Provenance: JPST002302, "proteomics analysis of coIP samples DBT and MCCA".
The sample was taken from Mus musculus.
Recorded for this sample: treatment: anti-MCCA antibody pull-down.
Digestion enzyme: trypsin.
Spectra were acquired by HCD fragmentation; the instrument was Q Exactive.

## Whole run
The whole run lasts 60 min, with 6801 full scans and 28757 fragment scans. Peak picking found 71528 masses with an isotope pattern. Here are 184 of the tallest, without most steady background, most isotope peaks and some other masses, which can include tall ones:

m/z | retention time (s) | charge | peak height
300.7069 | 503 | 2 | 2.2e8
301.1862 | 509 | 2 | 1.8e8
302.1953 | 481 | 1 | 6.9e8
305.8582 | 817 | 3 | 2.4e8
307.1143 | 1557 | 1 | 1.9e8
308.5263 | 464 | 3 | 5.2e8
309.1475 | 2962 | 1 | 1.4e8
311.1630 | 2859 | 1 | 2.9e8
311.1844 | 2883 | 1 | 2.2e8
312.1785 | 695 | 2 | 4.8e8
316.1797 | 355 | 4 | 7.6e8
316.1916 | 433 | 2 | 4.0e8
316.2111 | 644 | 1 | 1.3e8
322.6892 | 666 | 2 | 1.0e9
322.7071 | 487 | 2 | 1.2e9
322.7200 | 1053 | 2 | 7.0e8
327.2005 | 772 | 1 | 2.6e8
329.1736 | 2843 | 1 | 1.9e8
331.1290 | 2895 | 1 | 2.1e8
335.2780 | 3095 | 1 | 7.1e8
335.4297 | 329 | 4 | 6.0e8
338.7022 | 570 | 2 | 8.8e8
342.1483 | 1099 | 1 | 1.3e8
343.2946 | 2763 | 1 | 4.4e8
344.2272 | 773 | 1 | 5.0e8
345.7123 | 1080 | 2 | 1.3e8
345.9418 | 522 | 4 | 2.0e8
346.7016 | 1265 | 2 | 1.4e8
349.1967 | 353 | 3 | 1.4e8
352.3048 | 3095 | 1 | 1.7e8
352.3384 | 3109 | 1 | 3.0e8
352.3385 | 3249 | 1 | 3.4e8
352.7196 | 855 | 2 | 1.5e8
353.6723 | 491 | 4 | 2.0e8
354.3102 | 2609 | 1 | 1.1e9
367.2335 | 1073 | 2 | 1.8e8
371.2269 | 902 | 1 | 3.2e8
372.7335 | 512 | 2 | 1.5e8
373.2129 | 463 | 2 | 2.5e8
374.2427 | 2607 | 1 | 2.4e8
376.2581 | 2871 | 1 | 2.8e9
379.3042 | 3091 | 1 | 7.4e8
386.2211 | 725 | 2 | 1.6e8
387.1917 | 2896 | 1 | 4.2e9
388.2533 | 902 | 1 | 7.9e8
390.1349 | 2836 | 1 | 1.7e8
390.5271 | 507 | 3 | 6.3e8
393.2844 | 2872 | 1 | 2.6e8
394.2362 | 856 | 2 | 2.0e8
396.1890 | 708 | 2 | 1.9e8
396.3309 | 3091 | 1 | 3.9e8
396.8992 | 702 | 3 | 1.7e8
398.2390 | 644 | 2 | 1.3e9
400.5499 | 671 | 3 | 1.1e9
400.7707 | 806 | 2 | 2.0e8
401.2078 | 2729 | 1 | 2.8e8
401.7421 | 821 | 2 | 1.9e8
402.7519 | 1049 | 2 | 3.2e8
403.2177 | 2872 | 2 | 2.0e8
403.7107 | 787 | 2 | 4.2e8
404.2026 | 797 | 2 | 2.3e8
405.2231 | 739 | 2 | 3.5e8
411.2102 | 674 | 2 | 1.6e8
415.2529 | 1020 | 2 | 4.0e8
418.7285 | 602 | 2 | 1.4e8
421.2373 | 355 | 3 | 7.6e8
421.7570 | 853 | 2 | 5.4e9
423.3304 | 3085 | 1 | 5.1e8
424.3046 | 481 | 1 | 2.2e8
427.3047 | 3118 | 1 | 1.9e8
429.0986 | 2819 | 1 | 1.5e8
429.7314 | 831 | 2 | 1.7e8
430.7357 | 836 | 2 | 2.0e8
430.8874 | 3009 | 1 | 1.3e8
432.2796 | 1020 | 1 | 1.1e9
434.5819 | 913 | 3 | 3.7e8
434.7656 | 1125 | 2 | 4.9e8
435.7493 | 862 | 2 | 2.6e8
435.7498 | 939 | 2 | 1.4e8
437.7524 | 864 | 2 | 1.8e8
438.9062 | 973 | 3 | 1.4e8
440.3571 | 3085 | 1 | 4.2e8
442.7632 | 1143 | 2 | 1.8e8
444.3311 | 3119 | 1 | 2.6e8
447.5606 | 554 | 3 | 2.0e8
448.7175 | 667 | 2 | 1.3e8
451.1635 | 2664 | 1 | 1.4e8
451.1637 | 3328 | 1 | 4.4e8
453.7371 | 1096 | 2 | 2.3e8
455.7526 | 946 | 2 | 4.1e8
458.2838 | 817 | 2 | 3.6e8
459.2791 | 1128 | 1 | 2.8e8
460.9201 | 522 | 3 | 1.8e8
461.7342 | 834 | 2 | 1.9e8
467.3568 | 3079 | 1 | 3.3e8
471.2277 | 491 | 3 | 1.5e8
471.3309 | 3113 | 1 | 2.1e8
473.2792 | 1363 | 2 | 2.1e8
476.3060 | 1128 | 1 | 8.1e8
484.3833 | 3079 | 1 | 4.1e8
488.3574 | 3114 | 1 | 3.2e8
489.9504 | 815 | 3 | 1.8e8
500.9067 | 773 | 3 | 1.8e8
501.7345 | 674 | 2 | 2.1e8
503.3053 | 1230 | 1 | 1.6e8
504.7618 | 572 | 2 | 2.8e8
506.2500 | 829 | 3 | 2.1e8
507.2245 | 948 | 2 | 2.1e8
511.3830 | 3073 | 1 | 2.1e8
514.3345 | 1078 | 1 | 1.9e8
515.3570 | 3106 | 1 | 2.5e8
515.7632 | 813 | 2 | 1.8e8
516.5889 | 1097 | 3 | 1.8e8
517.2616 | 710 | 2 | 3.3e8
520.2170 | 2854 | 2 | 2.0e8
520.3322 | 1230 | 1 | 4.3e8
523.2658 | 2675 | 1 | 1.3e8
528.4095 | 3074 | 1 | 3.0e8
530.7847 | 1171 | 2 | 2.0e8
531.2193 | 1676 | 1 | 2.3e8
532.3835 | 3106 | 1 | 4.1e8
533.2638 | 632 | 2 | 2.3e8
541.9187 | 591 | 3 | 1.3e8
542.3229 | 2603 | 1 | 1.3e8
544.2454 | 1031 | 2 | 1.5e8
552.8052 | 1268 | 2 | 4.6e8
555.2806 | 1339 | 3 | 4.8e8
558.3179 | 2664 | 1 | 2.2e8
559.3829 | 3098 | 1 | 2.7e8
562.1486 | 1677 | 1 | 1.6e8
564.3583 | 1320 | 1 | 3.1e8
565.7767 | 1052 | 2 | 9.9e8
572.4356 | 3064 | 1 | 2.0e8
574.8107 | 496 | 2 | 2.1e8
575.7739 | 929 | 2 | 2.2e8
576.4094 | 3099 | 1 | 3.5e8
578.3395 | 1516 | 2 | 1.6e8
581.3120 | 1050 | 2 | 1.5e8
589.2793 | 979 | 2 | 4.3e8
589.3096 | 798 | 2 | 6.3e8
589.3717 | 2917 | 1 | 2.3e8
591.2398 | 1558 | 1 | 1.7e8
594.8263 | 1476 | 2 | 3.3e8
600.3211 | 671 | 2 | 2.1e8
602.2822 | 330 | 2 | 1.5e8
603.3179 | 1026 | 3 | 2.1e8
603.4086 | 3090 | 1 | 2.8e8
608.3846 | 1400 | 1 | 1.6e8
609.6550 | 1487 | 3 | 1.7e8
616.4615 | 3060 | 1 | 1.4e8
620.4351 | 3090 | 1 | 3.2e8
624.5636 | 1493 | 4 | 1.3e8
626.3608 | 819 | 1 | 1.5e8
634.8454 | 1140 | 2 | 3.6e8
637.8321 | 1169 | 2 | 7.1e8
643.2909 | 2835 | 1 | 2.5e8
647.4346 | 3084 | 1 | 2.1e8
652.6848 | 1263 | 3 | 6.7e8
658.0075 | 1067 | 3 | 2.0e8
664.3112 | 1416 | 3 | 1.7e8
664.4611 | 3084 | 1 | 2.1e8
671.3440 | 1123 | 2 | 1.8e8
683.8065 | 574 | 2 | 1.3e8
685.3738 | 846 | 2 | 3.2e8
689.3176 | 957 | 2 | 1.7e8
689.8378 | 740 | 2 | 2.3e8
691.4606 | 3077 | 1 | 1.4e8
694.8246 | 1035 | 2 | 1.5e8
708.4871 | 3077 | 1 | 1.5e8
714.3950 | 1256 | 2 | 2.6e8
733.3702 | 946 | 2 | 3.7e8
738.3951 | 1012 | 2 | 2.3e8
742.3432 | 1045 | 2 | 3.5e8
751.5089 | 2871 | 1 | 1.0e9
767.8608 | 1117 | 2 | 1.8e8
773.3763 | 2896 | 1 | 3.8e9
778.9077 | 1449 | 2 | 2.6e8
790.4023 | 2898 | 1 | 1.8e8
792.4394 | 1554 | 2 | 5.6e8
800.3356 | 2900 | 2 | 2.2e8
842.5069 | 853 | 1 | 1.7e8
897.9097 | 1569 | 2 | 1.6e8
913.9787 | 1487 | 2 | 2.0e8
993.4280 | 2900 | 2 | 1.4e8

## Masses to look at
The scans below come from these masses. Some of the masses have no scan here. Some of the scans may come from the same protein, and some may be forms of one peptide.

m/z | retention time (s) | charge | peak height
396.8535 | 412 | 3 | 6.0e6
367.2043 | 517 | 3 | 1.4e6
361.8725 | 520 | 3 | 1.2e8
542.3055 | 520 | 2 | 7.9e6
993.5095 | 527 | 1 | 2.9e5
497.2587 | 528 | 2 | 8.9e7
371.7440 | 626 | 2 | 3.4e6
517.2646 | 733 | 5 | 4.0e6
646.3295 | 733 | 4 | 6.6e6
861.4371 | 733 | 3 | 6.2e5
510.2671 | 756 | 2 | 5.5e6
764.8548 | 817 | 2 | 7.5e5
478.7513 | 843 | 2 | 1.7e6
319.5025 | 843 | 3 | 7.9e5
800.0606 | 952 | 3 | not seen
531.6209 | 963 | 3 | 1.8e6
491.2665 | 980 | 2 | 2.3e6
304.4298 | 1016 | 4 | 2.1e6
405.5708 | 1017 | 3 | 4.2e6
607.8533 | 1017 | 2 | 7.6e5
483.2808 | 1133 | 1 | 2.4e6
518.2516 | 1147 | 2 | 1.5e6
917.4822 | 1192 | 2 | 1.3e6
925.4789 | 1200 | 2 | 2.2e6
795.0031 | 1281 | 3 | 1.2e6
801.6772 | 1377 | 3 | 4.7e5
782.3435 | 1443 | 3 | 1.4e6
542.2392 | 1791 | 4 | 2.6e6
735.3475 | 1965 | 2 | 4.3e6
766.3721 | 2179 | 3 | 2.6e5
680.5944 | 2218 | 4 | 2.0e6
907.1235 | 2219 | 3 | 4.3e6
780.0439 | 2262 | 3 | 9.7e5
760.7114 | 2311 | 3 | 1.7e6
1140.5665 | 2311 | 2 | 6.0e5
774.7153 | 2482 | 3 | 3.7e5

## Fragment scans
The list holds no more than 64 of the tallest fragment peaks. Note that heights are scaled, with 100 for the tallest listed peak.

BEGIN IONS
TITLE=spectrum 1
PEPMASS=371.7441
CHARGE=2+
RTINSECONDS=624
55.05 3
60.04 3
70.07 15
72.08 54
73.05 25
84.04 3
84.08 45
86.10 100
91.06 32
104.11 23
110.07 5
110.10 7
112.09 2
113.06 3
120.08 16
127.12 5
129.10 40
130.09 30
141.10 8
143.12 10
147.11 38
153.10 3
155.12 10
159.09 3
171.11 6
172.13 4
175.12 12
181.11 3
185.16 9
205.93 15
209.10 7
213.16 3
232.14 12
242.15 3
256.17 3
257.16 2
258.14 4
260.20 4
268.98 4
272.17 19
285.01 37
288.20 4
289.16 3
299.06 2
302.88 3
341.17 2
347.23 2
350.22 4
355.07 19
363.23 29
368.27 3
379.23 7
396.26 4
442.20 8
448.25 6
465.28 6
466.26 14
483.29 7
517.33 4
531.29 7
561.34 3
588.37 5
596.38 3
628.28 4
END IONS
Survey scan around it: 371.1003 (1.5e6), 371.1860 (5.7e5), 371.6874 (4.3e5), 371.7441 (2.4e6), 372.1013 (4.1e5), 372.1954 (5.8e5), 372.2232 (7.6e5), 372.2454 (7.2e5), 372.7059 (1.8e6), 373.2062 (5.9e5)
Possible sequences: {"[Delta:H(2)C(2)]-KAGLSLK": 0.90}
Source protein: 3-ketoacyl-CoA thiolase, mitochondrial (Acaa2, Q8BWT1)
Labelled peaks: 86.10: imm L/I | 84.08: imm K-NH3 | 129.10: y1-H2O | 147.11: y1 | 130.09: y1-NH3 | 363.23: p-NH3++ | 466.26: b5-NH3 | 155.12: b1 | 483.29: b5 | 379.23: b4-NH3 | 465.28: b5-H2O | 588.37: y6 | 127.12: a1 | 260.20: y2 | 258.14: int. GLS | 396.26: b4 | 517.33: y5 | 596.38: b6 | 60.04: imm S | 368.27: a4 | 242.15: b5++ | 347.23: y3

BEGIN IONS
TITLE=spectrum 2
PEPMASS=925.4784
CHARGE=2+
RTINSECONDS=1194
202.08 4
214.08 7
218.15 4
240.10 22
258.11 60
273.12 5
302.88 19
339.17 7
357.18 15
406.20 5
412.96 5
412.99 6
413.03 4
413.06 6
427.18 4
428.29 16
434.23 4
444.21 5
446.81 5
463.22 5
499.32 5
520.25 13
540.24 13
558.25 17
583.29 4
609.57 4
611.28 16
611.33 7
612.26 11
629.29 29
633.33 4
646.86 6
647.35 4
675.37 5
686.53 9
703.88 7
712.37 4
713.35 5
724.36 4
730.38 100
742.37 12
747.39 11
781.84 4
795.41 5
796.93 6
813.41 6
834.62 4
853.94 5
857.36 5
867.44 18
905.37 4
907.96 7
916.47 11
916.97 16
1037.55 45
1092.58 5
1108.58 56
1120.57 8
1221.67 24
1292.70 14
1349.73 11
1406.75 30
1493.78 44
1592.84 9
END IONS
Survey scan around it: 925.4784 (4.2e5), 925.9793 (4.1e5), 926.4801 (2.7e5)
Possible sequences: {"[Acetyl]-TNVSGGAIALGHPLGGSGSR": 0.45}
Source protein: 3-ketoacyl-CoA thiolase, mitochondrial (Acaa2, Q8BWT1), if the peptide is right
Labelled peaks: 730.38: y8 | 258.11: b2 | 1108.58: y12 | 1037.55: y11 | 1493.78: y17 | 1406.75: y16 | 629.29: b7 | 1221.67: y13 | 240.10: b2-H2O | 867.44: y9 | 558.25: b6 | 611.28: b7-H2O | 916.97: p-NH3++ | 357.18: b3 | 1292.70: y14 | 520.25: y6 | 540.24: b6-H2O | 742.37: b8 | 747.39: y17++ | 612.26: b7-NH3 | 1349.73: y15 | 916.47: p-H2O++ | 1592.84: y18 | 1120.57: b12 | 703.88: y16++ | 611.33: y13++ | 339.17: b3-H2O | 646.86: y14++ | 796.93: y18++ | 813.41: b9 | 273.12: int. SGGA | 444.21: b4 | 675.37: y15++ | 463.22: y5 | 1092.58: a12 | 713.35: y8-NH3 | 406.20: y4 | 795.41: b9-H2O | 853.94: y19++ | 724.36: b8-H2O | 427.18: b4-NH3 | 633.33: y7 | 712.37: y8-H2O | 202.08: int. SGG

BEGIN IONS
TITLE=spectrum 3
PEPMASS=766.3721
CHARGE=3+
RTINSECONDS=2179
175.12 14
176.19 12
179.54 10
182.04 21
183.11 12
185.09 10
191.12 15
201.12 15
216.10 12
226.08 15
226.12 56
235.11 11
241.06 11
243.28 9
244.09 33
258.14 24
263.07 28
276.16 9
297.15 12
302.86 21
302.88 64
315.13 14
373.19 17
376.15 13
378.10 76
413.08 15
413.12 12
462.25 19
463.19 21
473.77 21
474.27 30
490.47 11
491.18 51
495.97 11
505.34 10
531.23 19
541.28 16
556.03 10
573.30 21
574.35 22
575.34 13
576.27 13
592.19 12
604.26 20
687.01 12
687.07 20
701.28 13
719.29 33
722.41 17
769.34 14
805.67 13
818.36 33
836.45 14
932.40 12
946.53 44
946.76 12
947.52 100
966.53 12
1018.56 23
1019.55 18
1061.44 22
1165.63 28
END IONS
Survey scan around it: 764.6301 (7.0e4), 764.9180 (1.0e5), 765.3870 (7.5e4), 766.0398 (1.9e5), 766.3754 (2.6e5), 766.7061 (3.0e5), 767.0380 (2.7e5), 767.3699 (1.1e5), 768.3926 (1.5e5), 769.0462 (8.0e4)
Possible sequences: {"DM[Oxidation]DLIDVNEAFAPQFLSVQ[Deamidated]K": 0.99}
Source protein: 3-ketoacyl-CoA thiolase, mitochondrial (Acaa2, Q8BWT1)
Labelled peaks: 947.52: y8 | 378.10: b3 | 491.18: b4 | 719.29: b6 | 818.36: b7 | 474.27: y8++ | 263.07: b2 | 1165.63: y10 | 258.14: y2-H2O | 1018.56: y9 | 1061.44: b9 | 573.30: int. PQFLS | 463.19: a4 | 604.26: b5 | 462.25: y4 | 722.41: y6 | 373.19: int. PQF | 315.13: int. NEA | 376.15: int. M[Oxidation]DL | 701.28: b6-H2O | 575.34: y5 | 576.27: a5 | 297.15: int. APQ | 932.40: b8 | 276.16: y2

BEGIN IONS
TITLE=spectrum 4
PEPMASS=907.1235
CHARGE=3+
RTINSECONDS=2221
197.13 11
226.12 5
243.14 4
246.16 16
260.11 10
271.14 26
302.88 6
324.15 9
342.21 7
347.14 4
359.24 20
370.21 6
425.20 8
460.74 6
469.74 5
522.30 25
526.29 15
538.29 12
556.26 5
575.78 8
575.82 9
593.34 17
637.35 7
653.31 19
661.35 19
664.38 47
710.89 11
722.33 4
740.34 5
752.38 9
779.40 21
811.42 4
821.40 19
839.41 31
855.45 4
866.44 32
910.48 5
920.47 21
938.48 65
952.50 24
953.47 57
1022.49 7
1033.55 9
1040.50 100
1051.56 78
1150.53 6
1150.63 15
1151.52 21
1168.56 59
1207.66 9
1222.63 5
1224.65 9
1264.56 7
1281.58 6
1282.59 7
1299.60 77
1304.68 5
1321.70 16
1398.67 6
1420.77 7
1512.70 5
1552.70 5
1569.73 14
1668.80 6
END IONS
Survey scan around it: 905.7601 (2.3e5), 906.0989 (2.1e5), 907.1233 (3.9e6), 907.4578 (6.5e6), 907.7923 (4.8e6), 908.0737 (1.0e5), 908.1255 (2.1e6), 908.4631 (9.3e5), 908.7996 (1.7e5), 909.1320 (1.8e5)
Possible sequences: {"VPPETIDSVIVGNVMQSSSDAAYLAR": 0.95}
Source protein: 3-ketoacyl-CoA thiolase, mitochondrial (Acaa2, Q8BWT1)
Labelled peaks: 1040.50: y10 | 1051.56: b10 | 1299.60: y12 | 938.48: b9 | 1168.56: y11 | 953.47: y9 | 664.38: y6 | 866.44: y8 | 839.41: b8 | 271.14: int. VGN | 522.30: y4 | 920.47: b9-H2O | 779.40: y7 | 359.24: y3 | 653.31: int. PPETID | 821.40: b8-H2O | 593.34: y5 | 1321.70: b13 | 246.16: y2 | 1150.63: b11 | 1569.73: y15 | 538.29: int. PPETI | 197.13: b2 | 260.11: int. MQ | 1207.66: b12 | 752.38: b7 | 324.15: int. PPE | 1033.55: b10-H2O | 575.78: y11-H2O++ | 425.20: int. PPET | 1282.59: y12-H2O M+1 | 637.35: b6 | 1022.49: y10-H2O | 1420.77: b14 | 342.21: y3-NH3 | 1398.67: y13 | 1281.58: y12-H2O | 1668.80: y16 | 370.21: int. VGNV | 910.48: a9 | 1512.70: y14 | 556.26: int. PETID | 1552.70: y15-NH3 | 1304.68: b13-NH3 | 811.42: a8 | 347.14: int. MQS

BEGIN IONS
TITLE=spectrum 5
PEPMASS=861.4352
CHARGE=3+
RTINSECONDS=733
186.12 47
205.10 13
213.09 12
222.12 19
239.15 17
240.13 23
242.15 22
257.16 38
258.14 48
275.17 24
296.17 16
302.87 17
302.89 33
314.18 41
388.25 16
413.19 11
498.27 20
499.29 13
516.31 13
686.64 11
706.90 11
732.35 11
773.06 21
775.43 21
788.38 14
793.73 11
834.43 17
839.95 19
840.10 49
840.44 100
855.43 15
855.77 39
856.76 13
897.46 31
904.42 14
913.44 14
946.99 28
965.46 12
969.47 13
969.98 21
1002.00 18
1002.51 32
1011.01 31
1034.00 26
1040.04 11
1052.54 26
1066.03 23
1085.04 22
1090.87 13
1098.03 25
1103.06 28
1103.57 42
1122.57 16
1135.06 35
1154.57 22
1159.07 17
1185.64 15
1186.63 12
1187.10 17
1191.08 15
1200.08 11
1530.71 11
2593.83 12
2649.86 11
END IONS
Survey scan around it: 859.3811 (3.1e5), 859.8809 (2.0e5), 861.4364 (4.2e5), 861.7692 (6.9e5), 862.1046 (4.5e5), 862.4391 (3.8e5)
Possible sequences: {"GKQTM[Oxidation]QVDEHARPQTTLEQLQK": 0.99}
Source protein: 3-ketoacyl-CoA thiolase, mitochondrial (Acaa2, Q8BWT1)
Labelled peaks: 840.44: p-CH4SO+++ M+1 | 840.10: p-CH4SO+++ | 258.14: y2-NH3 | 186.12: b2 | 1103.57: y19-CH4SO++ M+1 | 314.18: b3 | 855.77: p-NH3+++ | 257.16: y2-H2O | 1135.06: y19++ | 1002.51: y17-NH3++ | 1011.01: y17++ | 897.46: y15++ | 946.99: y16++ | 1103.06: y19-CH4SO++ | 1034.00: b18++ | 1098.03: b19++ | 275.17: y2 | 1154.57: b20++ | 242.15: int. QL | 775.43: y13++ | 969.98: b17++ M+1 | 498.27: b5-CH4SO | 839.95: y14++ | 1002.00: y17-H2O++ | 388.25: y3 | 296.17: b3-H2O | 1185.64: y10 | 855.43: p-H2O+++ | 904.42: b8 | 499.29: y4-NH3 | 969.47: b17++ | 516.31: y4 | 706.90: y12++

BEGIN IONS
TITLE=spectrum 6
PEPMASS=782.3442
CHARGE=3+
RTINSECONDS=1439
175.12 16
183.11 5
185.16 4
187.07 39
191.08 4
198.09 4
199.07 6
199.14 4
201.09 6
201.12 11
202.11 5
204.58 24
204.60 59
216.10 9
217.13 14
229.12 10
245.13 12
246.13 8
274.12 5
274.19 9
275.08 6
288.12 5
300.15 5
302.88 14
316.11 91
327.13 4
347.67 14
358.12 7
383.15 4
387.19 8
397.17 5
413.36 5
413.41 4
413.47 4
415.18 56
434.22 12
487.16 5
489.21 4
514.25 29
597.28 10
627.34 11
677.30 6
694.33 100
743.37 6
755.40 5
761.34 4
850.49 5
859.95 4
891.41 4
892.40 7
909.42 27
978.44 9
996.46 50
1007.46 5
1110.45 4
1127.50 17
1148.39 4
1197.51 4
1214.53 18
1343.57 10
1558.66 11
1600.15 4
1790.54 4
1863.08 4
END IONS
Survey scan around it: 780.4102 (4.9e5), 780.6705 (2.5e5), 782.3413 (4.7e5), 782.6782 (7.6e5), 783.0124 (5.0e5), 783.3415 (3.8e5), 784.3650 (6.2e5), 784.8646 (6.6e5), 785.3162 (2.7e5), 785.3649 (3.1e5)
Possible sequences: {"DAEVVLC[Carbamidomethyl]GGTESMSQSPYC[Carbamidomethyl]VR": 0.99}
Source protein: 3-ketoacyl-CoA thiolase, mitochondrial (Acaa2, Q8BWT1)
Labelled peaks: 694.33: y5 | 316.11: b3 | 415.18: b4 | 996.46: y8 | 187.07: b2 | 514.25: b5 | 909.42: y7 | 1214.53: y10 | 1127.50: y9 | 175.12: y1 | 347.67: y5++ | 434.22: y3 | 201.12: int. EV-CO | 1558.66: y14 | 627.34: b6 | 229.12: int. EV | 1343.57: y11 | 597.28: y4 | 216.10: int. SQ | 978.44: y8-H2O | 274.19: y2 | 387.19: a4 | 246.13: int. LC[Carbamidomethyl]-CO | 892.40: y7-NH3 | 275.08: int. C[Carbamidomethyl]GG | 201.09: int. AE | 677.30: y5-NH3 | 274.12: int. LC[Carbamidomethyl] | 288.12: a3 | 300.15: int. AEV | 397.17: b4-H2O | 198.09: int. SQ-H2O | 891.41: y7-H2O | 199.14: int. VV

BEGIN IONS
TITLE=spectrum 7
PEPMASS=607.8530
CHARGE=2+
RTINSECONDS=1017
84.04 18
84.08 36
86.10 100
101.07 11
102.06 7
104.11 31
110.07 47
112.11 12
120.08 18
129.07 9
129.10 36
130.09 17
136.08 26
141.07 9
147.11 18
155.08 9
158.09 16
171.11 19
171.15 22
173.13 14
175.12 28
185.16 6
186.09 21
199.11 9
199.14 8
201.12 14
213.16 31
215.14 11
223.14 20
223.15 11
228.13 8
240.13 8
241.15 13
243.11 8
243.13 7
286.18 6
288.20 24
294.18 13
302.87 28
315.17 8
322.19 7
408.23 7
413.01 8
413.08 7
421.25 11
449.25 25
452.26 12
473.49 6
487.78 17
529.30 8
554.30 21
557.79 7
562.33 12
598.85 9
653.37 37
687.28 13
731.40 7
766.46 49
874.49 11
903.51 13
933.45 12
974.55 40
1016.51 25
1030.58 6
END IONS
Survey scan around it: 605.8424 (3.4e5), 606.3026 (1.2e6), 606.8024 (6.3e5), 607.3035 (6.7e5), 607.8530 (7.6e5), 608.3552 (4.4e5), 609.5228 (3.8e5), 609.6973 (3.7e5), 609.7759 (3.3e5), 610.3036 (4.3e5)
Possible sequences: {"[Delta:H(2)C(2)]-ITAHLVHELR": 0.85}
Source protein: 3-ketoacyl-CoA thiolase, mitochondrial (Acaa2, Q8BWT1)
Labelled peaks: 86.10: imm L/I | 766.46: y6 | 110.07: imm H | 974.55: y8 | 653.37: y5 | 213.16: a2 | 175.12: y1 | 449.25: b4 | 288.20: y2 | 554.30: y4 | 223.14: b2-H2O | 84.04: imm E-H2O | 487.78: y8++ | 158.09: y1-NH3 | 241.15: b2 | 294.18: b3-H2O | 903.51: y7 | 562.33: b5 | 112.11: a1 | 452.26: y7++ | 215.14: int. EL-CO | 421.25: a4 | 598.85: p-H2O++ | 529.30: y9-H2O++ | 322.19: int. AHL | 102.06: imm E | 243.13: int. EL

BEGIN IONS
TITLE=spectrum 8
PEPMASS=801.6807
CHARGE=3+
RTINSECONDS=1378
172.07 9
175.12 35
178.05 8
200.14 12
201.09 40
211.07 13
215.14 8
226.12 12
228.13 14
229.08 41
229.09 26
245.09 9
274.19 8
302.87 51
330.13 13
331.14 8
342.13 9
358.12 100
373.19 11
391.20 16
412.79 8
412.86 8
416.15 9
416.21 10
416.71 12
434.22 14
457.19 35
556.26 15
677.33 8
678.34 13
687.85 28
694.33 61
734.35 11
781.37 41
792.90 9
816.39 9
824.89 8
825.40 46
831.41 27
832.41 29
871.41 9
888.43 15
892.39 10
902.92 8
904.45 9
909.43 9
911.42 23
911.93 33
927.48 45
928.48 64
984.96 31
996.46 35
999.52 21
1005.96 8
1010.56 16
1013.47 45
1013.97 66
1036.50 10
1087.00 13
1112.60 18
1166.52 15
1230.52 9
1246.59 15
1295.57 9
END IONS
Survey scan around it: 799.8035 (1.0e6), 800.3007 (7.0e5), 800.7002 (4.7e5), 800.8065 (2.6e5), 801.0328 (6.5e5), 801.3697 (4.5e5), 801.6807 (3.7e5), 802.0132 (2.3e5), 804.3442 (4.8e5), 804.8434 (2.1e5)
Compared with scan 6, this peptide measures about 58.01 Da heavier. The peaks in common include that scan's y1, y2, y3, y5, y7 and y8.
Possible sequences: {"[Acetyl]-DAEVVLC[Carbamidomethyl]GGTESM[Oxidation]SQSPYC[Carbamidomethyl]VR": 0.85}
Source protein: 3-ketoacyl-CoA thiolase, mitochondrial (Acaa2, Q8BWT1)
Labelled peaks: 358.12: b3 | 694.33: y5 | 781.37: y6 | 229.08: b2 | 201.09: a2 | 996.46: y8 | 175.12: y1 | 457.19: b4 | 1166.52: y10-CH4SO | 556.26: b5 | 434.22: y3 | 330.13: a3 | 211.07: b2-H2O | 373.19: int. VLC[Carbamidomethyl] | 416.21: y3-H2O | 892.39: y7-NH3 | 909.43: y7 | 1230.52: y10 | 331.14: int. LC[Carbamidomethyl]G | 274.19: y2

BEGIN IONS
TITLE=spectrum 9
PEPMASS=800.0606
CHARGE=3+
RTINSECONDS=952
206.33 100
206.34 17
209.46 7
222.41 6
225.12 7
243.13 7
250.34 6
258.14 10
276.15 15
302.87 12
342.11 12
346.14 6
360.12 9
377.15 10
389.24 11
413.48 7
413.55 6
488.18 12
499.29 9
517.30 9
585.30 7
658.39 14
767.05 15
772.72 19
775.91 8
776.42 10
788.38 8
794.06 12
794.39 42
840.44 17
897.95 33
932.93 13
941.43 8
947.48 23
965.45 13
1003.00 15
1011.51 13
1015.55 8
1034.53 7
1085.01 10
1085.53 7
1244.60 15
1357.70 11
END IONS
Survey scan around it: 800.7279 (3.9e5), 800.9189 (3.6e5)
Possible sequences: {"QTM[Oxidation]QVDEHARPQTTLEQLQ[Deamidated]K": 0.90}
Source protein: 3-ketoacyl-CoA thiolase, mitochondrial (Acaa2, Q8BWT1)
Labelled peaks: 794.39: p-NH3+++ | 897.95: y15++ | 947.48: y16++ | 840.44: y14++ | 1003.00: y17-NH3++ | 276.15: y2 | 932.93: b16-NH3++ | 1011.51: y17++ | 794.06: p-H2O+++ | 488.18: b4-NH3 | 389.24: y3 | 776.42: y13++ M+1 | 377.15: b3 | 1085.01: y18++ | 258.14: y2-H2O | 360.12: b3-NH3 | 517.30: y4 | 499.29: y4-H2O | 941.43: b16++ | 775.91: y13++ | 585.30: y10-NH3++ | 243.13: int. LE | 225.12: int. LE-H2O

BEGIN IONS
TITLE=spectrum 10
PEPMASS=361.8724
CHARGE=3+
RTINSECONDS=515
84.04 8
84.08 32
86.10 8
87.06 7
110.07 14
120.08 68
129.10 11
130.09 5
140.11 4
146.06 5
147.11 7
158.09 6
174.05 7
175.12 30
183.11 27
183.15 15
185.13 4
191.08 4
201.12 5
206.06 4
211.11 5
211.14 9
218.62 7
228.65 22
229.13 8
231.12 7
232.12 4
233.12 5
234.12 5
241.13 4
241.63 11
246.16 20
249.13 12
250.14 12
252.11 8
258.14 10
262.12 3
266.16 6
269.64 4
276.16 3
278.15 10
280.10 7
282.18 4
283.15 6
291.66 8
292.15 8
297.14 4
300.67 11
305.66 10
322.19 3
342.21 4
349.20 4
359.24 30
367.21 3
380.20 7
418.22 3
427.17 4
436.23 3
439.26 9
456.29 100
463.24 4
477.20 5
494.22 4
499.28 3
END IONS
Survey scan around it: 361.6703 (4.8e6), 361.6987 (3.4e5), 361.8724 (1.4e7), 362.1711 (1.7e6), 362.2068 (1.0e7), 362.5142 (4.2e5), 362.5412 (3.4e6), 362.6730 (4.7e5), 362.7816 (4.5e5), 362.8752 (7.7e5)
Possible sequences: {"KHNFTPLAR": 0.99}
Source protein: 3-ketoacyl-CoA thiolase, mitochondrial (Acaa2, Q8BWT1)
Labelled peaks: 456.29: y4 | 120.08: imm F | 84.08: imm K-NH3 | 359.24: y3 | 175.12: y1 | 228.65: y4++ | 246.16: y2 | 183.15: int. PL-CO | 110.07: imm H | 249.13: b2-NH3 | 305.66: b5-H2O++ | 211.14: int. PL | 439.26: y4-NH3 | 252.11: int. HN | 86.10: imm L/I | 229.13: y2-NH3 | 87.06: imm N | 380.20: b3 | 266.16: b2 | 158.09: y1-NH3 | 234.12: int. NF-CO | 282.18: int. PLA | 185.13: int. LA | 342.21: y3-NH3 | 262.12: int. NF

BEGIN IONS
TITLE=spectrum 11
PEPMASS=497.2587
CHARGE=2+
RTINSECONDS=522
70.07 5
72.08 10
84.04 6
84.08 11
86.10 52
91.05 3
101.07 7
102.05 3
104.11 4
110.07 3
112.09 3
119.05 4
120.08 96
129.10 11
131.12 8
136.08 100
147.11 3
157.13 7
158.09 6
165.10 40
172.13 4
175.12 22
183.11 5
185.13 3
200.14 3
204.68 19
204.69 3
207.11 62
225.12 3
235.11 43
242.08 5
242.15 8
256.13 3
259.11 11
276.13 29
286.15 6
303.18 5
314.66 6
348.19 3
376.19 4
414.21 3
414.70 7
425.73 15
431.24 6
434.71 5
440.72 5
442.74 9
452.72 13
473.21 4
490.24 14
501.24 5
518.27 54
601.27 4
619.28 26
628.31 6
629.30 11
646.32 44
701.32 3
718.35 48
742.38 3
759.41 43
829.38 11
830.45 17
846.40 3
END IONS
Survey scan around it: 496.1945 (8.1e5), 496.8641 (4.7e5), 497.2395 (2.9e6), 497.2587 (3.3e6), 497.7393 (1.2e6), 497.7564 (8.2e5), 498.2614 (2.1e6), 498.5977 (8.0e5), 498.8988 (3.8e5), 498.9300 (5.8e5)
Possible sequences: {"YALQSQQR": 0.99}
Source protein: 3-ketoacyl-CoA thiolase, mitochondrial (Acaa2, Q8BWT1)
Labelled peaks: 136.08: imm Y | 207.11: a2 | 518.27: y4 | 86.10: imm L/I | 646.32: y5 | 759.41: y6 | 235.11: b2 | 175.12: y1 | 830.45: y7 | 629.30: y5-NH3 | 242.15: int. LQ | 157.13: int. AL-CO | 101.07: imm Q | 286.15: y2-NH3 | 158.09: y1-NH3 | 628.31: y5-H2O | 84.04: imm Q-NH3 | 431.24: y3 | 314.66: y5-H2O++ | 501.24: y4-NH3 | 303.18: y2 | 112.09: imm R-NH3 | 348.19: b3 | 742.38: y6-NH3 | 185.13: int. AL | 414.21: y3-NH3

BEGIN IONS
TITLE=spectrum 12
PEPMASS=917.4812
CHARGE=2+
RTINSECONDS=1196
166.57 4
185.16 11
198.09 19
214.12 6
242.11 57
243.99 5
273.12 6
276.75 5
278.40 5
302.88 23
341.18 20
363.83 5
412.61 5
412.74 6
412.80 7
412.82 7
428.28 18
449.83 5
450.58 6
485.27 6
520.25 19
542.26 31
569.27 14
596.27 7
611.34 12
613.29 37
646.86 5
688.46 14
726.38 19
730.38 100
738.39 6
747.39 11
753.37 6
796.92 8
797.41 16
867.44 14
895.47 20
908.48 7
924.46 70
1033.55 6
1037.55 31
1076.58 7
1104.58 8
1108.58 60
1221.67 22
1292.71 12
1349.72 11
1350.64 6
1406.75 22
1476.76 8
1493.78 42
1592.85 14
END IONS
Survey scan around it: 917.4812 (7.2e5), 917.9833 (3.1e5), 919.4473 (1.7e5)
Possible sequences: {"[Delta:H(2)C(2)]-TNVSGGAIALGHPLGGSGSR": 0.65}
Source protein: 3-ketoacyl-CoA thiolase, mitochondrial (Acaa2, Q8BWT1), if the peptide is right
Labelled peaks: 730.38: y8 | 924.46: y10 | 1108.58: y12 | 242.11: b2 | 1493.78: y17 | 613.29: b7 | 542.26: b6 | 1037.55: y11 | 1221.67: y13 | 1406.75: y16 | 341.18: b3 | 520.25: y6 | 726.38: b8 | 797.41: b9 | 867.44: y9 | 1592.85: y18 | 1292.71: y14 | 611.34: y13++ | 747.39: y17++ | 1349.72: y15 | 1104.58: b12 | 1476.76: y17-NH3 | 796.92: y18++ | 596.27: b7-NH3 | 1076.58: a12 | 908.48: p-H2O++ | 273.12: int. SGGA | 738.39: y17-H2O++ | 214.12: a2 | 646.86: y14++

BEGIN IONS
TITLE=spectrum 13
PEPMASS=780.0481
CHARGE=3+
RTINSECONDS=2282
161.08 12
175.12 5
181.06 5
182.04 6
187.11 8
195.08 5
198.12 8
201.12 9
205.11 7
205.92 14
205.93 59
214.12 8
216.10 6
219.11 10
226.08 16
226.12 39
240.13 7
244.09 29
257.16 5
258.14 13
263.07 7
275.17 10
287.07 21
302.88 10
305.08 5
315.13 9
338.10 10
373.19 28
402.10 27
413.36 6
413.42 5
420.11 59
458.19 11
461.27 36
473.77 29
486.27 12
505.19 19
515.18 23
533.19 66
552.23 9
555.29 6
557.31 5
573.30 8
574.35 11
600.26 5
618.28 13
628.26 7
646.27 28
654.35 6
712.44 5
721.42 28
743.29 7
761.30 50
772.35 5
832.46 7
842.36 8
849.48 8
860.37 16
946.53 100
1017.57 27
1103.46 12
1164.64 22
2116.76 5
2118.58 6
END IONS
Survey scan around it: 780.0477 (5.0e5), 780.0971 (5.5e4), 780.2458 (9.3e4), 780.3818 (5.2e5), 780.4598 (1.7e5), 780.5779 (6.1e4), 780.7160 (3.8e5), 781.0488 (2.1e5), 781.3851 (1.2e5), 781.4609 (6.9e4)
Possible sequences: {"[Acetyl]-DM[Oxidation]DLIDVNEAFAPQFLSVQK": 0.85}
Source protein: 3-ketoacyl-CoA thiolase, mitochondrial (Acaa2, Q8BWT1)
Labelled peaks: 946.53: y8 | 533.19: b4 | 420.11: b3 | 761.30: b6 | 226.12: int. PQ | 461.27: y4 | 244.09: int. NE | 473.77: y8++ | 721.42: y6 | 646.27: b5 | 373.19: int. PQF | 402.10: b3-H2O | 1017.57: y9 | 515.18: b4-H2O | 1164.64: y10 | 287.07: b2-H2O | 505.19: a4 | 226.08: int. NE-H2O | 860.37: b7 | 258.14: y2-NH3 | 618.28: a5 | 486.27: int. PQFL | 1103.46: b9 | 458.19: int. DVNE | 574.35: y5 | 275.17: y2 | 219.11: int. AF | 201.12: int. LS | 315.13: int. NEA | 842.36: b7-H2O | 187.11: int. SV | 849.48: y7 | 214.12: int. VN | 573.30: int. PQFLS | 198.12: int. PQ-CO | 743.29: b6-H2O | 263.07: int. M[Oxidation]D | 832.46: y7-NH3 | 628.26: b5-H2O | 216.10: int. NE-CO | 305.08: b2 | 257.16: y2-H2O

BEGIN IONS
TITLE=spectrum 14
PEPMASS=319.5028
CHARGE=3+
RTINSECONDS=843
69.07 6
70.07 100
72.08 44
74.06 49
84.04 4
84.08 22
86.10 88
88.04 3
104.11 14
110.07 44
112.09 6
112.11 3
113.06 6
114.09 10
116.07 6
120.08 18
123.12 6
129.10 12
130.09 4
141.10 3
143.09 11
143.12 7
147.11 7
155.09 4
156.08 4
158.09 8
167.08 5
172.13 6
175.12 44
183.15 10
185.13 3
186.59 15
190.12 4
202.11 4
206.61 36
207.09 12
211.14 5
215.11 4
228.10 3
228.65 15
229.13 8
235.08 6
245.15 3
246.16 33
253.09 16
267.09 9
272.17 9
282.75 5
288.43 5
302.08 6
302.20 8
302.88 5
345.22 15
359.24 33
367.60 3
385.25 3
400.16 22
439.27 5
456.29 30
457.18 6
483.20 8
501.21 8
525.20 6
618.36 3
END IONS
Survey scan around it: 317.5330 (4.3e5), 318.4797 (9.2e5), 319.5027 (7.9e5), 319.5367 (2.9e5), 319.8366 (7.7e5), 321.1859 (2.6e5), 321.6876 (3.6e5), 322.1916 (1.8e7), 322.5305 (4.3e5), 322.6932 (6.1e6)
Against scan 10, the neutral mass is about 127.11 Da lighter. Shared peaks include that scan's y1, y2, y3, y4 and y4++. Moved by the same mass: that scan's b3 to 253.09 (b2 here).
Possible sequences: {"HN[Deamidated]FTPLAR": 0.99}
Source protein: 3-ketoacyl-CoA thiolase, mitochondrial (Acaa2, Q8BWT1)
Labelled peaks: 70.07: imm P | 86.10: imm L/I | 74.06: imm T | 175.12: y1 | 110.07: imm H | 359.24: y3 | 246.16: y2 | 456.29: y4 | 400.16: b3 | 120.08: imm F | 253.09: b2 | 228.65: y4++ | 183.15: int. PL-CO | 158.09: y1-NH3 | 483.20: b4-H2O | 501.21: b4 | 229.13: y2-NH3 | 235.08: b2-H2O | 112.09: imm R-NH3 | 439.27: y4-NH3 | 211.14: int. PL | 185.13: int. LA

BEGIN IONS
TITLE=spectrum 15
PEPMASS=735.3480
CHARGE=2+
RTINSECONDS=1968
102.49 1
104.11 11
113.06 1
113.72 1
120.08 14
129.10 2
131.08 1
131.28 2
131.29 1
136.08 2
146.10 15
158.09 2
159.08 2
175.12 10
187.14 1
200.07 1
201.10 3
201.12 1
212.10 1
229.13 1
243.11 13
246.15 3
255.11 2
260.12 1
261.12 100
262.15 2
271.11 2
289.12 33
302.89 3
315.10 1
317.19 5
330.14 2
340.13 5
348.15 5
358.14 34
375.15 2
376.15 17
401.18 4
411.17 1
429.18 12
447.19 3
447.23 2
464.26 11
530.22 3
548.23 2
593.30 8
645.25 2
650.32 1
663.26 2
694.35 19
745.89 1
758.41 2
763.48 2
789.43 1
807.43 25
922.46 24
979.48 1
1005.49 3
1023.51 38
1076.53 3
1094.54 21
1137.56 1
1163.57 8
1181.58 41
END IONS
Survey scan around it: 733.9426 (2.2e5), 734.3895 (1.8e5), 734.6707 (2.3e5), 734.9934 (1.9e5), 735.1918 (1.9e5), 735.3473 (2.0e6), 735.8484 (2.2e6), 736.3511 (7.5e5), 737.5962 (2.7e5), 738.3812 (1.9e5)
Possible sequences: {"[Delta:H(2)C(2)]-DFSATDLTEFAAR": 0.80}
Source protein: 3-ketoacyl-CoA thiolase, mitochondrial (Acaa2, Q8BWT1), if the peptide is right
Labelled peaks: 261.12: a2 | 1181.58: y11 | 1023.51: y9 | 358.14: b3-H2O | 289.12: b2 | 807.43: y7 | 922.46: y8 | 1094.54: y10 | 694.35: y6 | 376.15: b3 | 120.08: imm F | 429.18: b4-H2O | 464.26: y4 | 175.12: y1 | 593.30: y5 | 1163.57: y11-H2O | 317.19: y3 | 348.15: a3 | 1076.53: y10-H2O | 246.15: y2 | 447.19: b4 | 530.22: b5-H2O | 1005.49: y9-H2O | 548.23: b5 | 645.25: b6-H2O | 663.26: b6 | 158.09: y1-NH3 | 375.15: int. SATD | 271.11: b2-H2O | 159.08: int. SA | 447.23: y4-NH3 | 260.12: int. SAT | 789.43: y7-H2O | 229.13: y2-NH3 | 131.08: int. SA-CO

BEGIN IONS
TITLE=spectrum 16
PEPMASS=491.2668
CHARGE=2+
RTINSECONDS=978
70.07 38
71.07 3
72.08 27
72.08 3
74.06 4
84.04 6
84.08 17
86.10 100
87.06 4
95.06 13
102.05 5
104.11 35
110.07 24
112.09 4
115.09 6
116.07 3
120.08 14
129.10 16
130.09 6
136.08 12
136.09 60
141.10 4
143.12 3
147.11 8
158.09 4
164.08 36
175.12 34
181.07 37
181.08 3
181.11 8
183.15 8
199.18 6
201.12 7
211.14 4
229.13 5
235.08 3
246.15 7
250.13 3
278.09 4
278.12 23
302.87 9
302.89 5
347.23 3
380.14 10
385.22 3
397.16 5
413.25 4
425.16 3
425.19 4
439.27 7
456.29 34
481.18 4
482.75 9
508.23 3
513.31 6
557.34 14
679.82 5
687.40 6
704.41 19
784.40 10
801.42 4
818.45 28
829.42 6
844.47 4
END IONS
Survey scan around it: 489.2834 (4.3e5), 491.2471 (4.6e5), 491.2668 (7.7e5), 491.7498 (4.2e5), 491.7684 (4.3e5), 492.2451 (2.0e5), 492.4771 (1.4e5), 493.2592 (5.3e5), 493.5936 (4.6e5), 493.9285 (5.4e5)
Compared with scan 14, the neutral mass is about 25.03 Da heavier. The peaks in common include scan 14's y1, y2 and y4. Moved by the same mass: scan 14's b2 to 278.12, b3 to 425.19.
Possible sequences: {"[Delta:H(2)C(2)]-HNFTPLAR": 0.90}
Source protein: 3-ketoacyl-CoA thiolase, mitochondrial (Acaa2, Q8BWT1)
Labelled peaks: 86.10: imm L/I | 136.09: a1 | 70.07: imm P | 164.08: b1 | 175.12: y1 | 456.29: y4 | 818.45: y7 | 110.07: imm H | 278.12: b2 | 704.41: y6 | 557.34: y5 | 120.08: imm F | 482.75: p-NH3++ | 183.15: int. PL-CO | 246.15: y2 | 439.27: y4-NH3 | 229.13: y2-NH3 | 425.19: b3 | 211.14: int. PL | 158.09: y1-NH3 | 801.42: y7-NH3 | 74.06: imm T | 87.06: imm N | 112.09: imm R-NH3 | 250.13: a2 | 508.23: b4-H2O

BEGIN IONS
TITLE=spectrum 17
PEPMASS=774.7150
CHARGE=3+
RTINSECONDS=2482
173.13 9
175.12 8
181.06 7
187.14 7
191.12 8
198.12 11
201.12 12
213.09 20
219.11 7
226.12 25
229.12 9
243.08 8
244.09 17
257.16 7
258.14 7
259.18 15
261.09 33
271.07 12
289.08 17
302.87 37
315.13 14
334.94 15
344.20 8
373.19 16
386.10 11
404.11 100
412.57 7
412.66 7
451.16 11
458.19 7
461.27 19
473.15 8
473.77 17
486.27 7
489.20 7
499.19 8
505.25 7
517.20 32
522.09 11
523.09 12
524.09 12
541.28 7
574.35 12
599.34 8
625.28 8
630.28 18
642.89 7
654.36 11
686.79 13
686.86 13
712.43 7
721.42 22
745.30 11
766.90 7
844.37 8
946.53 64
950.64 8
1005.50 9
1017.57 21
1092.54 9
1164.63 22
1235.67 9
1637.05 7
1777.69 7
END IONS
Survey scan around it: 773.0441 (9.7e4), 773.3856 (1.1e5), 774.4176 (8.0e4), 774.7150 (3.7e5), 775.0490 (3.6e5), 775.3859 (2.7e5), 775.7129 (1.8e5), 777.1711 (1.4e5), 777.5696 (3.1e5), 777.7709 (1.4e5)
Relative to scan 13, this peptide measures about 16.00 Da lighter. Shared peaks include that scan's y4, y5, y6, y8, y8++, y9 and y10. Moved by the same mass: that scan's b2 to 289.08, b3 to 404.11, b4 to 517.20, b5 to 630.28, b6 to 745.30.
Possible sequences: {"[Delta:H(2)C(2)]-DM[Oxidation]DLIDVNEAFAPQFLSVQK": 0.90}
Source protein: 3-ketoacyl-CoA thiolase, mitochondrial (Acaa2, Q8BWT1)
Labelled peaks: 404.11: b3 | 946.53: y8 | 261.09: a2 | 517.20: b4 | 226.12: int. PQ | 721.42: y6 | 1164.63: y10 | 1017.57: y9 | 461.27: y4 | 630.28: b5 | 473.77: y8++ | 244.09: int. NE | 289.08: b2 | 373.19: int. PQF | 315.13: int. NEA | 201.12: int. LS | 271.07: b2-H2O | 574.35: y5 | 198.12: int. PQ-CO | 745.30: b6 | 386.10: b3-H2O | 173.13: int. LS-CO | 1235.67: y11 | 229.12: int. DL | 499.19: b4-H2O | 844.37: b7 | 191.12: int. AF-CO | 219.11: int. AF | 489.20: a4 | 258.14: y2-NH3 | 257.16: y2-H2O | 486.27: int. PQFL | 458.19: int. DVNE

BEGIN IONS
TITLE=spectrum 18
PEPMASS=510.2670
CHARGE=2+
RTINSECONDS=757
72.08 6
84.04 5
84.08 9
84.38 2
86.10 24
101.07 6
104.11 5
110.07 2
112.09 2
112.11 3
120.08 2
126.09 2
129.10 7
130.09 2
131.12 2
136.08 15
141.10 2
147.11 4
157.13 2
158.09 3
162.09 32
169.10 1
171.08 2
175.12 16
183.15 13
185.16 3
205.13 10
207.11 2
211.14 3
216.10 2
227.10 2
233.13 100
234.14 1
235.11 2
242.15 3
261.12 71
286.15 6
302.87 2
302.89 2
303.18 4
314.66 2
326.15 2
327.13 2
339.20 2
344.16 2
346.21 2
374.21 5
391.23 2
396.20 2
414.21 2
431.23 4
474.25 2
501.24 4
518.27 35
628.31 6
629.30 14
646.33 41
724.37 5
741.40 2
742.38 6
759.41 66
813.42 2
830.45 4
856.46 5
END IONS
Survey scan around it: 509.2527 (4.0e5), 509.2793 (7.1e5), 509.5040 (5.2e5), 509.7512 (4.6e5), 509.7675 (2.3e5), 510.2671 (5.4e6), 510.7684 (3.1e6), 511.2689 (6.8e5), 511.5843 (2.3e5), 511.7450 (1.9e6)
Against scan 11, this peptide measures about 26.02 Da heavier. Shared peaks include that scan's y1, y2, y3, y4, y5, y6 and y7. Moved by the same mass: scan 11's b2 to 261.12, b3 to 374.21.
Possible sequences: {"[Delta:H(2)C(2)]-YALQSQQR": 0.85}
Source protein: 3-ketoacyl-CoA thiolase, mitochondrial (Acaa2, Q8BWT1)
Labelled peaks: 233.13: a2 | 261.12: b2 | 759.41: y6 | 646.33: y5 | 518.27: y4 | 162.09: a1 | 86.10: imm L/I | 175.12: y1 | 136.08: imm Y | 629.30: y5-NH3 | 286.15: y2-NH3 | 628.31: y5-H2O | 101.07: imm Q | 742.38: y6-NH3 | 84.04: imm Q-NH3 | 374.21: b3 | 830.45: y7 | 431.23: y3 | 501.24: y4-NH3 | 303.18: y2 | 158.09: y1-NH3 | 242.15: int. LQ | 741.40: y6-H2O | 346.21: a3 | 112.09: imm R-NH3 | 314.66: y5-H2O++ | 216.10: int. QS | 344.16: int. QSQ | 326.15: int. QSQ-H2O | 414.21: y3-NH3 | 813.42: y7-NH3

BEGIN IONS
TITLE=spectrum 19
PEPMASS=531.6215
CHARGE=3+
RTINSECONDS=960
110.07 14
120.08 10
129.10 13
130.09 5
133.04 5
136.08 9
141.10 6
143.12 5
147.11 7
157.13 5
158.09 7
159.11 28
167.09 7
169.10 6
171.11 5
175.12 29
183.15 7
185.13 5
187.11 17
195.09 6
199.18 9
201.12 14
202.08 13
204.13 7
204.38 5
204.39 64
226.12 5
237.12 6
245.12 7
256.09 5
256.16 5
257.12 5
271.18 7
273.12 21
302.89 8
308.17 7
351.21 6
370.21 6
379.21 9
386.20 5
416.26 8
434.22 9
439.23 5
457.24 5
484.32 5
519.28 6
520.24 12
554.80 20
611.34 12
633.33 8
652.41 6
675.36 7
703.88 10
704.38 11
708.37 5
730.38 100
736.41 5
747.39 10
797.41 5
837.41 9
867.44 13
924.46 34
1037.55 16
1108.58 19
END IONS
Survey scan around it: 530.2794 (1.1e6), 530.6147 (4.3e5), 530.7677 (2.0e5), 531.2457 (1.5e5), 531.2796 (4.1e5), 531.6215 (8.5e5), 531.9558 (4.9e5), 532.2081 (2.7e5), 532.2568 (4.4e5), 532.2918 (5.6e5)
Possible sequences: {"VSGGAIALGHPLGGSGSR": 0.99}
Source protein: 3-ketoacyl-CoA thiolase, mitochondrial (Acaa2, Q8BWT1)
Labelled peaks: 730.38: y8 | 924.46: y10 | 175.12: y1 | 159.11: a2 | 273.12: int. SGGA | 554.80: y12++ | 1108.58: y12 | 187.11: b2 | 1037.55: y11 | 110.07: imm H | 867.44: y9 | 202.08: int. SGG | 520.24: y6 | 611.34: y13++ | 704.38: y16++ M+1 | 703.88: y16++ | 747.39: y17++ | 379.21: int. ALGH | 434.22: y9++ | 633.33: y7 | 167.09: int. GH-CO | 308.17: int. LGH | 675.36: y15++ | 245.12: y2-NH3 | 158.09: y1-NH3 | 519.28: y11++ | 195.09: int. GH | 169.10: b2-H2O | 171.11: int. LG | 157.13: int. AI-CO | 256.16: int. AIA | 226.12: b3-H2O | 143.12: int. LG-CO | 185.13: int. AI

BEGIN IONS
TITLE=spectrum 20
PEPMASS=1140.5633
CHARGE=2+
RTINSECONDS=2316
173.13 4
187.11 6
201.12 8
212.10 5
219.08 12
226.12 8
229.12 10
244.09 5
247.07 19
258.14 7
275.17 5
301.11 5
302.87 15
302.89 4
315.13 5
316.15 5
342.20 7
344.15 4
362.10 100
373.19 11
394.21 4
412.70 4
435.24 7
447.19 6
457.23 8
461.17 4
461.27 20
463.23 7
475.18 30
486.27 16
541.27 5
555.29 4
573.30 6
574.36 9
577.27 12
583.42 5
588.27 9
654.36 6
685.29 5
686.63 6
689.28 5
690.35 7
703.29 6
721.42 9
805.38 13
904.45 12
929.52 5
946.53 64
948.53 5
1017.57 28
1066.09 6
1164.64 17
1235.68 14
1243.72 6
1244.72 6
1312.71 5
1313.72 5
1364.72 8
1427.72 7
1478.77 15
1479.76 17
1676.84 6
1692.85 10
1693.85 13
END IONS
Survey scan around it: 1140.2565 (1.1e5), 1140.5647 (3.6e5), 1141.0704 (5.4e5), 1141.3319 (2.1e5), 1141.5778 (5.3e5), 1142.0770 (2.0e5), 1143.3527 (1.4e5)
Relative to scan 17, the neutral mass is about 42.01 Da lighter. The peaks in common include that scan's y4, y5, y6, y8, y9, y10 and y11. Shifted by that mass: scan 17's b2 to 247.07, b3 to 362.10, b4 to 475.18, b5 to 588.27, b6 to 703.29.
Possible sequences: {"DMDLIDVNEAFAPQFLSVQK": 0.99}
Source protein: 3-ketoacyl-CoA thiolase, mitochondrial (Acaa2, Q8BWT1)
Labelled peaks: 362.10: b3 | 946.53: y8 | 475.18: b4 | 1017.57: y9 | 461.27: y4 | 247.07: b2 | 1164.64: y10 | 1479.76: y13 M+1 | 486.27: int. PQFL | 1478.77: y13 | 1235.68: y11 | 1693.85: y15 M+1 | 219.08: a2 | 373.19: int. PQF | 229.12: int. DL | 1692.85: y15 | 721.42: y6 | 574.36: y5 | 588.27: b5 | 201.12: int. LS | 457.23: int. DLID | 226.12: int. PQ | 1364.72: y12 | 258.14: y2-NH3 | 342.20: int. DLI | 703.29: b6 | 573.30: int. PQFLS | 447.19: a4 | 187.11: int. SV | 244.09: int. NE | 315.13: int. NEA | 275.17: y2 | 685.29: b6-H2O | 173.13: int. LS-CO

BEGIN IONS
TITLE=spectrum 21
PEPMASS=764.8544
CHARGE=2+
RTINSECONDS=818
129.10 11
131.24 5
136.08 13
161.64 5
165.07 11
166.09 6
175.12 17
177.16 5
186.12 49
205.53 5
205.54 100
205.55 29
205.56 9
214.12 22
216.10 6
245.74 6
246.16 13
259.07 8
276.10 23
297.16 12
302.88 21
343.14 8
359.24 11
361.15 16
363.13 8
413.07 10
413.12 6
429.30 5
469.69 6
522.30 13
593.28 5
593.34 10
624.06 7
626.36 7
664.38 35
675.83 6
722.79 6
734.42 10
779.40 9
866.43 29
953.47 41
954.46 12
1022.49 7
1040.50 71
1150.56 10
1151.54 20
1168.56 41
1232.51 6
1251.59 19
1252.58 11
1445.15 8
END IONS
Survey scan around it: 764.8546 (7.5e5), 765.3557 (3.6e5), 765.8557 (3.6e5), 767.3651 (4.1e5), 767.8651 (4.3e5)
Relative to scan 4, the neutral mass is about 1190.65 Da lighter. Recurring here: scan 4's y4, y5, y6, y7, y8, y9, y10 and y11.
Possible sequences: {"NVM[Oxidation]QSSSDAAYLAR": 0.99}
Source protein: 3-ketoacyl-CoA thiolase, mitochondrial (Acaa2, Q8BWT1)
Labelled peaks: 1040.50: y10 | 186.12: a2 | 953.47: y9 | 1168.56: y11 | 664.38: y6 | 866.43: y8 | 276.10: int. M[Oxidation]Q | 214.12: b2 | 1151.54: y11-NH3 | 1251.59: y12-CH4SO | 175.12: y1 | 361.15: b3 | 522.30: y4 | 246.16: y2 | 136.08: imm Y | 297.16: b3-CH4SO | 359.24: y3 | 593.34: y5 | 779.40: y7 | 363.13: int. M[Oxidation]QS | 343.14: b3-H2O | 1022.49: y10-H2O | 216.10: int. QS

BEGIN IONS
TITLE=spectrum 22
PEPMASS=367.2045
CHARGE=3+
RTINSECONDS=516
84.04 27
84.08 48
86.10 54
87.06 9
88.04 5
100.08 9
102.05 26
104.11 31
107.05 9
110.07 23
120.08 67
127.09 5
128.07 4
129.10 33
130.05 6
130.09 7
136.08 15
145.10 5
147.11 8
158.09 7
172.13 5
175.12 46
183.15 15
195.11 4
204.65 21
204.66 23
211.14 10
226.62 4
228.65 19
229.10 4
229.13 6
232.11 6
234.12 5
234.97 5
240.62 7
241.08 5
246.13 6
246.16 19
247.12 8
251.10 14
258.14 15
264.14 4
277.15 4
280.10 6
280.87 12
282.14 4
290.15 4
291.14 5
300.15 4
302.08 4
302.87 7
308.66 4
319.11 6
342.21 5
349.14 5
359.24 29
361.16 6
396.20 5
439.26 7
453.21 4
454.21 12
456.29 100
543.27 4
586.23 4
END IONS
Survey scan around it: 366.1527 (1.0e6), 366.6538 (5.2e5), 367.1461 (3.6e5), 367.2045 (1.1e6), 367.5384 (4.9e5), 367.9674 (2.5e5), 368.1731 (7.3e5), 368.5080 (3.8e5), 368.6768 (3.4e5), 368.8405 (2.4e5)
Compared with scan 10, the neutral mass is about 16.00 Da heavier. Recurring here: that scan's y1, y2, y3, y4 and y4++. Shifted by that mass: scan 10's b3 to 396.20.
Possible sequences: {"KH[Oxidation]NFTPLAR": 0.75}
Source protein: 3-ketoacyl-CoA thiolase, mitochondrial (Acaa2, Q8BWT1), if the peptide is right
Labelled peaks: 456.29: y4 | 120.08: imm F | 86.10: imm L/I | 84.08: imm K-NH3 | 175.12: y1 | 359.24: y3 | 110.07: imm H | 228.65: y4++ | 246.16: y2 | 183.15: int. PL-CO | 211.14: int. PL | 87.06: imm N | 439.26: y4-NH3 | 158.09: y1-NH3 | 229.13: y2-NH3 | 342.21: y3-NH3 | 396.20: b3 | 264.14: b2-H2O | 543.27: b4

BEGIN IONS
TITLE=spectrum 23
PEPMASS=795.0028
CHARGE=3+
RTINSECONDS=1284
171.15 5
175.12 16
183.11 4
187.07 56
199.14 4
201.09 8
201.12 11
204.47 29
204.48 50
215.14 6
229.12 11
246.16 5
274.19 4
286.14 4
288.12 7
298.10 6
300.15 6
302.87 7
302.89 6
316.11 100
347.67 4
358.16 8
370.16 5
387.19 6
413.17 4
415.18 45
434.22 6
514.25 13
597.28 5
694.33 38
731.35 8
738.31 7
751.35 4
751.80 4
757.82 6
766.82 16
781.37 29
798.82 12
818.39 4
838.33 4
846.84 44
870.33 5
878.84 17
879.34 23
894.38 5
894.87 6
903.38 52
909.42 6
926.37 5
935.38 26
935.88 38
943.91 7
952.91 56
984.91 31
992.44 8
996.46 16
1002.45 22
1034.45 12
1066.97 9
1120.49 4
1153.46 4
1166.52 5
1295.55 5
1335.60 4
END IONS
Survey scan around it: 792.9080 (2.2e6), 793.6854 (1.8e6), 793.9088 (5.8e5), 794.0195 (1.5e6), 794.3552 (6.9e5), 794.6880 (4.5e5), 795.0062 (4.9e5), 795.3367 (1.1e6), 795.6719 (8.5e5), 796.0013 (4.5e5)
Relative to scan 8, this peptide measures about 20.03 Da lighter. The peaks in common include scan 8's y1, y2, y3, y5, y6, y7 and y8.
Possible sequences: {"DAEVVLC[Carbamidomethyl]GGTESM[Oxidation]SQSPYC[Carbamidomethyl]VR with a sodium ion in place of a proton (+21.982 Da); the site is not settled": 0.90}
Source protein: 3-ketoacyl-CoA thiolase, mitochondrial (Acaa2, Q8BWT1)
Labelled peaks: 316.11: b3 | 952.91: y17-CH4SO++ | 187.07: b2 | 903.38: y16-CH4SO++ | 415.18: b4 | 846.84: y15-CH4SO++ | 694.33: y5 | 935.88: y16++ M+1 | 984.91: y17++ | 781.37: y6 | 935.38: y16++ | 879.34: y15++ M+1 | 1002.45: b10 | 878.84: y15++ | 175.12: y1 | 766.82: y14-CH4SO++ | 996.46: y8 | 514.25: b5 | 1034.45: y18++ | 798.82: y14++ | 201.12: int. EV-CO | 229.12: int. EV | 201.09: int. AE | 288.12: a3 | 909.42: y7 | 434.22: y3 | 387.19: a4 | 298.10: b3-H2O | 300.15: int. AEV | 870.33: y15-NH3++ | 597.28: y4 | 171.15: int. VV-CO | 1166.52: y10-CH4SO | 926.37: y16-H2O++ | 274.19: y2 | 199.14: int. VV | 347.67: y5++

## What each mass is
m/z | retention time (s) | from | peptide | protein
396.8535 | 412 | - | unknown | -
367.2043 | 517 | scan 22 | KH[Oxidation]NFTPLAR (uncertain) | Acaa2, if the peptide is right
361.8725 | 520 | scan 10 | KHNFTPLAR | Acaa2
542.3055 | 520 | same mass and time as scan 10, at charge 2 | KHNFTPLAR | Acaa2
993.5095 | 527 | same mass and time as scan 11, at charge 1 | YALQSQQR | Acaa2
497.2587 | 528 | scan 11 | YALQSQQR | Acaa2
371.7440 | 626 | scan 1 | [Delta:H(2)C(2)]-KAGLSLK | Acaa2
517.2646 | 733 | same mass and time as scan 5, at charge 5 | GKQTM[Oxidation]QVDEHARPQTTLEQLQK | Acaa2
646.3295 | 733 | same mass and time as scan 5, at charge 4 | GKQTM[Oxidation]QVDEHARPQTTLEQLQK | Acaa2
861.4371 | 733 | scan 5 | GKQTM[Oxidation]QVDEHARPQTTLEQLQK | Acaa2
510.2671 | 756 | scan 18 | [Delta:H(2)C(2)]-YALQSQQR | Acaa2
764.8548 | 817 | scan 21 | NVM[Oxidation]QSSSDAAYLAR | Acaa2
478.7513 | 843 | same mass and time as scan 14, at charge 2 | HN[Deamidated]FTPLAR | Acaa2
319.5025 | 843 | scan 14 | HN[Deamidated]FTPLAR | Acaa2
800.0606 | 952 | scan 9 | QTM[Oxidation]QVDEHARPQTTLEQLQ[Deamidated]K | Acaa2
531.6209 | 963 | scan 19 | VSGGAIALGHPLGGSGSR | Acaa2
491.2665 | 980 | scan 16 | [Delta:H(2)C(2)]-HNFTPLAR | Acaa2
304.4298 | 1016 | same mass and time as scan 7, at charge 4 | [Delta:H(2)C(2)]-ITAHLVHELR | Acaa2
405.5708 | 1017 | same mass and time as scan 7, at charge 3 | [Delta:H(2)C(2)]-ITAHLVHELR | Acaa2
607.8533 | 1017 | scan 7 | [Delta:H(2)C(2)]-ITAHLVHELR | Acaa2
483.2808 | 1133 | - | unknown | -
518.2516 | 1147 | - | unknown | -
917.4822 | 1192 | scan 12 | [Delta:H(2)C(2)]-TNVSGGAIALGHPLGGSGSR (uncertain) | Acaa2, if the peptide is right
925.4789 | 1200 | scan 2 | [Acetyl]-TNVSGGAIALGHPLGGSGSR (only a guess) | Acaa2, if the peptide is right
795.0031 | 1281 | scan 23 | DAEVVLC[Carbamidomethyl]GGTESM[Oxidation]SQSPYC[Carbamidomethyl]VR plus a sodium ion in place of a proton (+21.982 Da), site not determined | Acaa2
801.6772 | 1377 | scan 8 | [Acetyl]-DAEVVLC[Carbamidomethyl]GGTESM[Oxidation]SQSPYC[Carbamidomethyl]VR | Acaa2
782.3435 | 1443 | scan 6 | DAEVVLC[Carbamidomethyl]GGTESMSQSPYC[Carbamidomethyl]VR | Acaa2
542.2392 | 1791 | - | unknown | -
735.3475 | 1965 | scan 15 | [Delta:H(2)C(2)]-DFSATDLTEFAAR (uncertain) | Acaa2, if the peptide is right
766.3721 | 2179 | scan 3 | DM[Oxidation]DLIDVNEAFAPQFLSVQ[Deamidated]K | Acaa2
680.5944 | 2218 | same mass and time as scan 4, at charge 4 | VPPETIDSVIVGNVMQSSSDAAYLAR | Acaa2
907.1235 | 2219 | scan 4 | VPPETIDSVIVGNVMQSSSDAAYLAR | Acaa2
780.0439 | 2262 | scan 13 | [Acetyl]-DM[Oxidation]DLIDVNEAFAPQFLSVQK | Acaa2
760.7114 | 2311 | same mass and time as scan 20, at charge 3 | DMDLIDVNEAFAPQFLSVQK | Acaa2
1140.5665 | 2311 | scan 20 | DMDLIDVNEAFAPQFLSVQK | Acaa2
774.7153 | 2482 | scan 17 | [Delta:H(2)C(2)]-DM[Oxidation]DLIDVNEAFAPQFLSVQK | Acaa2

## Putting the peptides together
- Scans 1, 3, 4, 5, 6, 7, 8, 9, 10, 11, 13, 14, 16, 17, 18, 19, 20, 21 and 23: 12 peptides of 3-ketoacyl-CoA thiolase, mitochondrial (Acaa2, Q8BWT1). These scans cover residues 46-71, 110-130, 182-189, 213-234, 270-278, 306-332 and 343-370 of its 397 residues. Scans 2, 12, 15 and 22 may belong here too.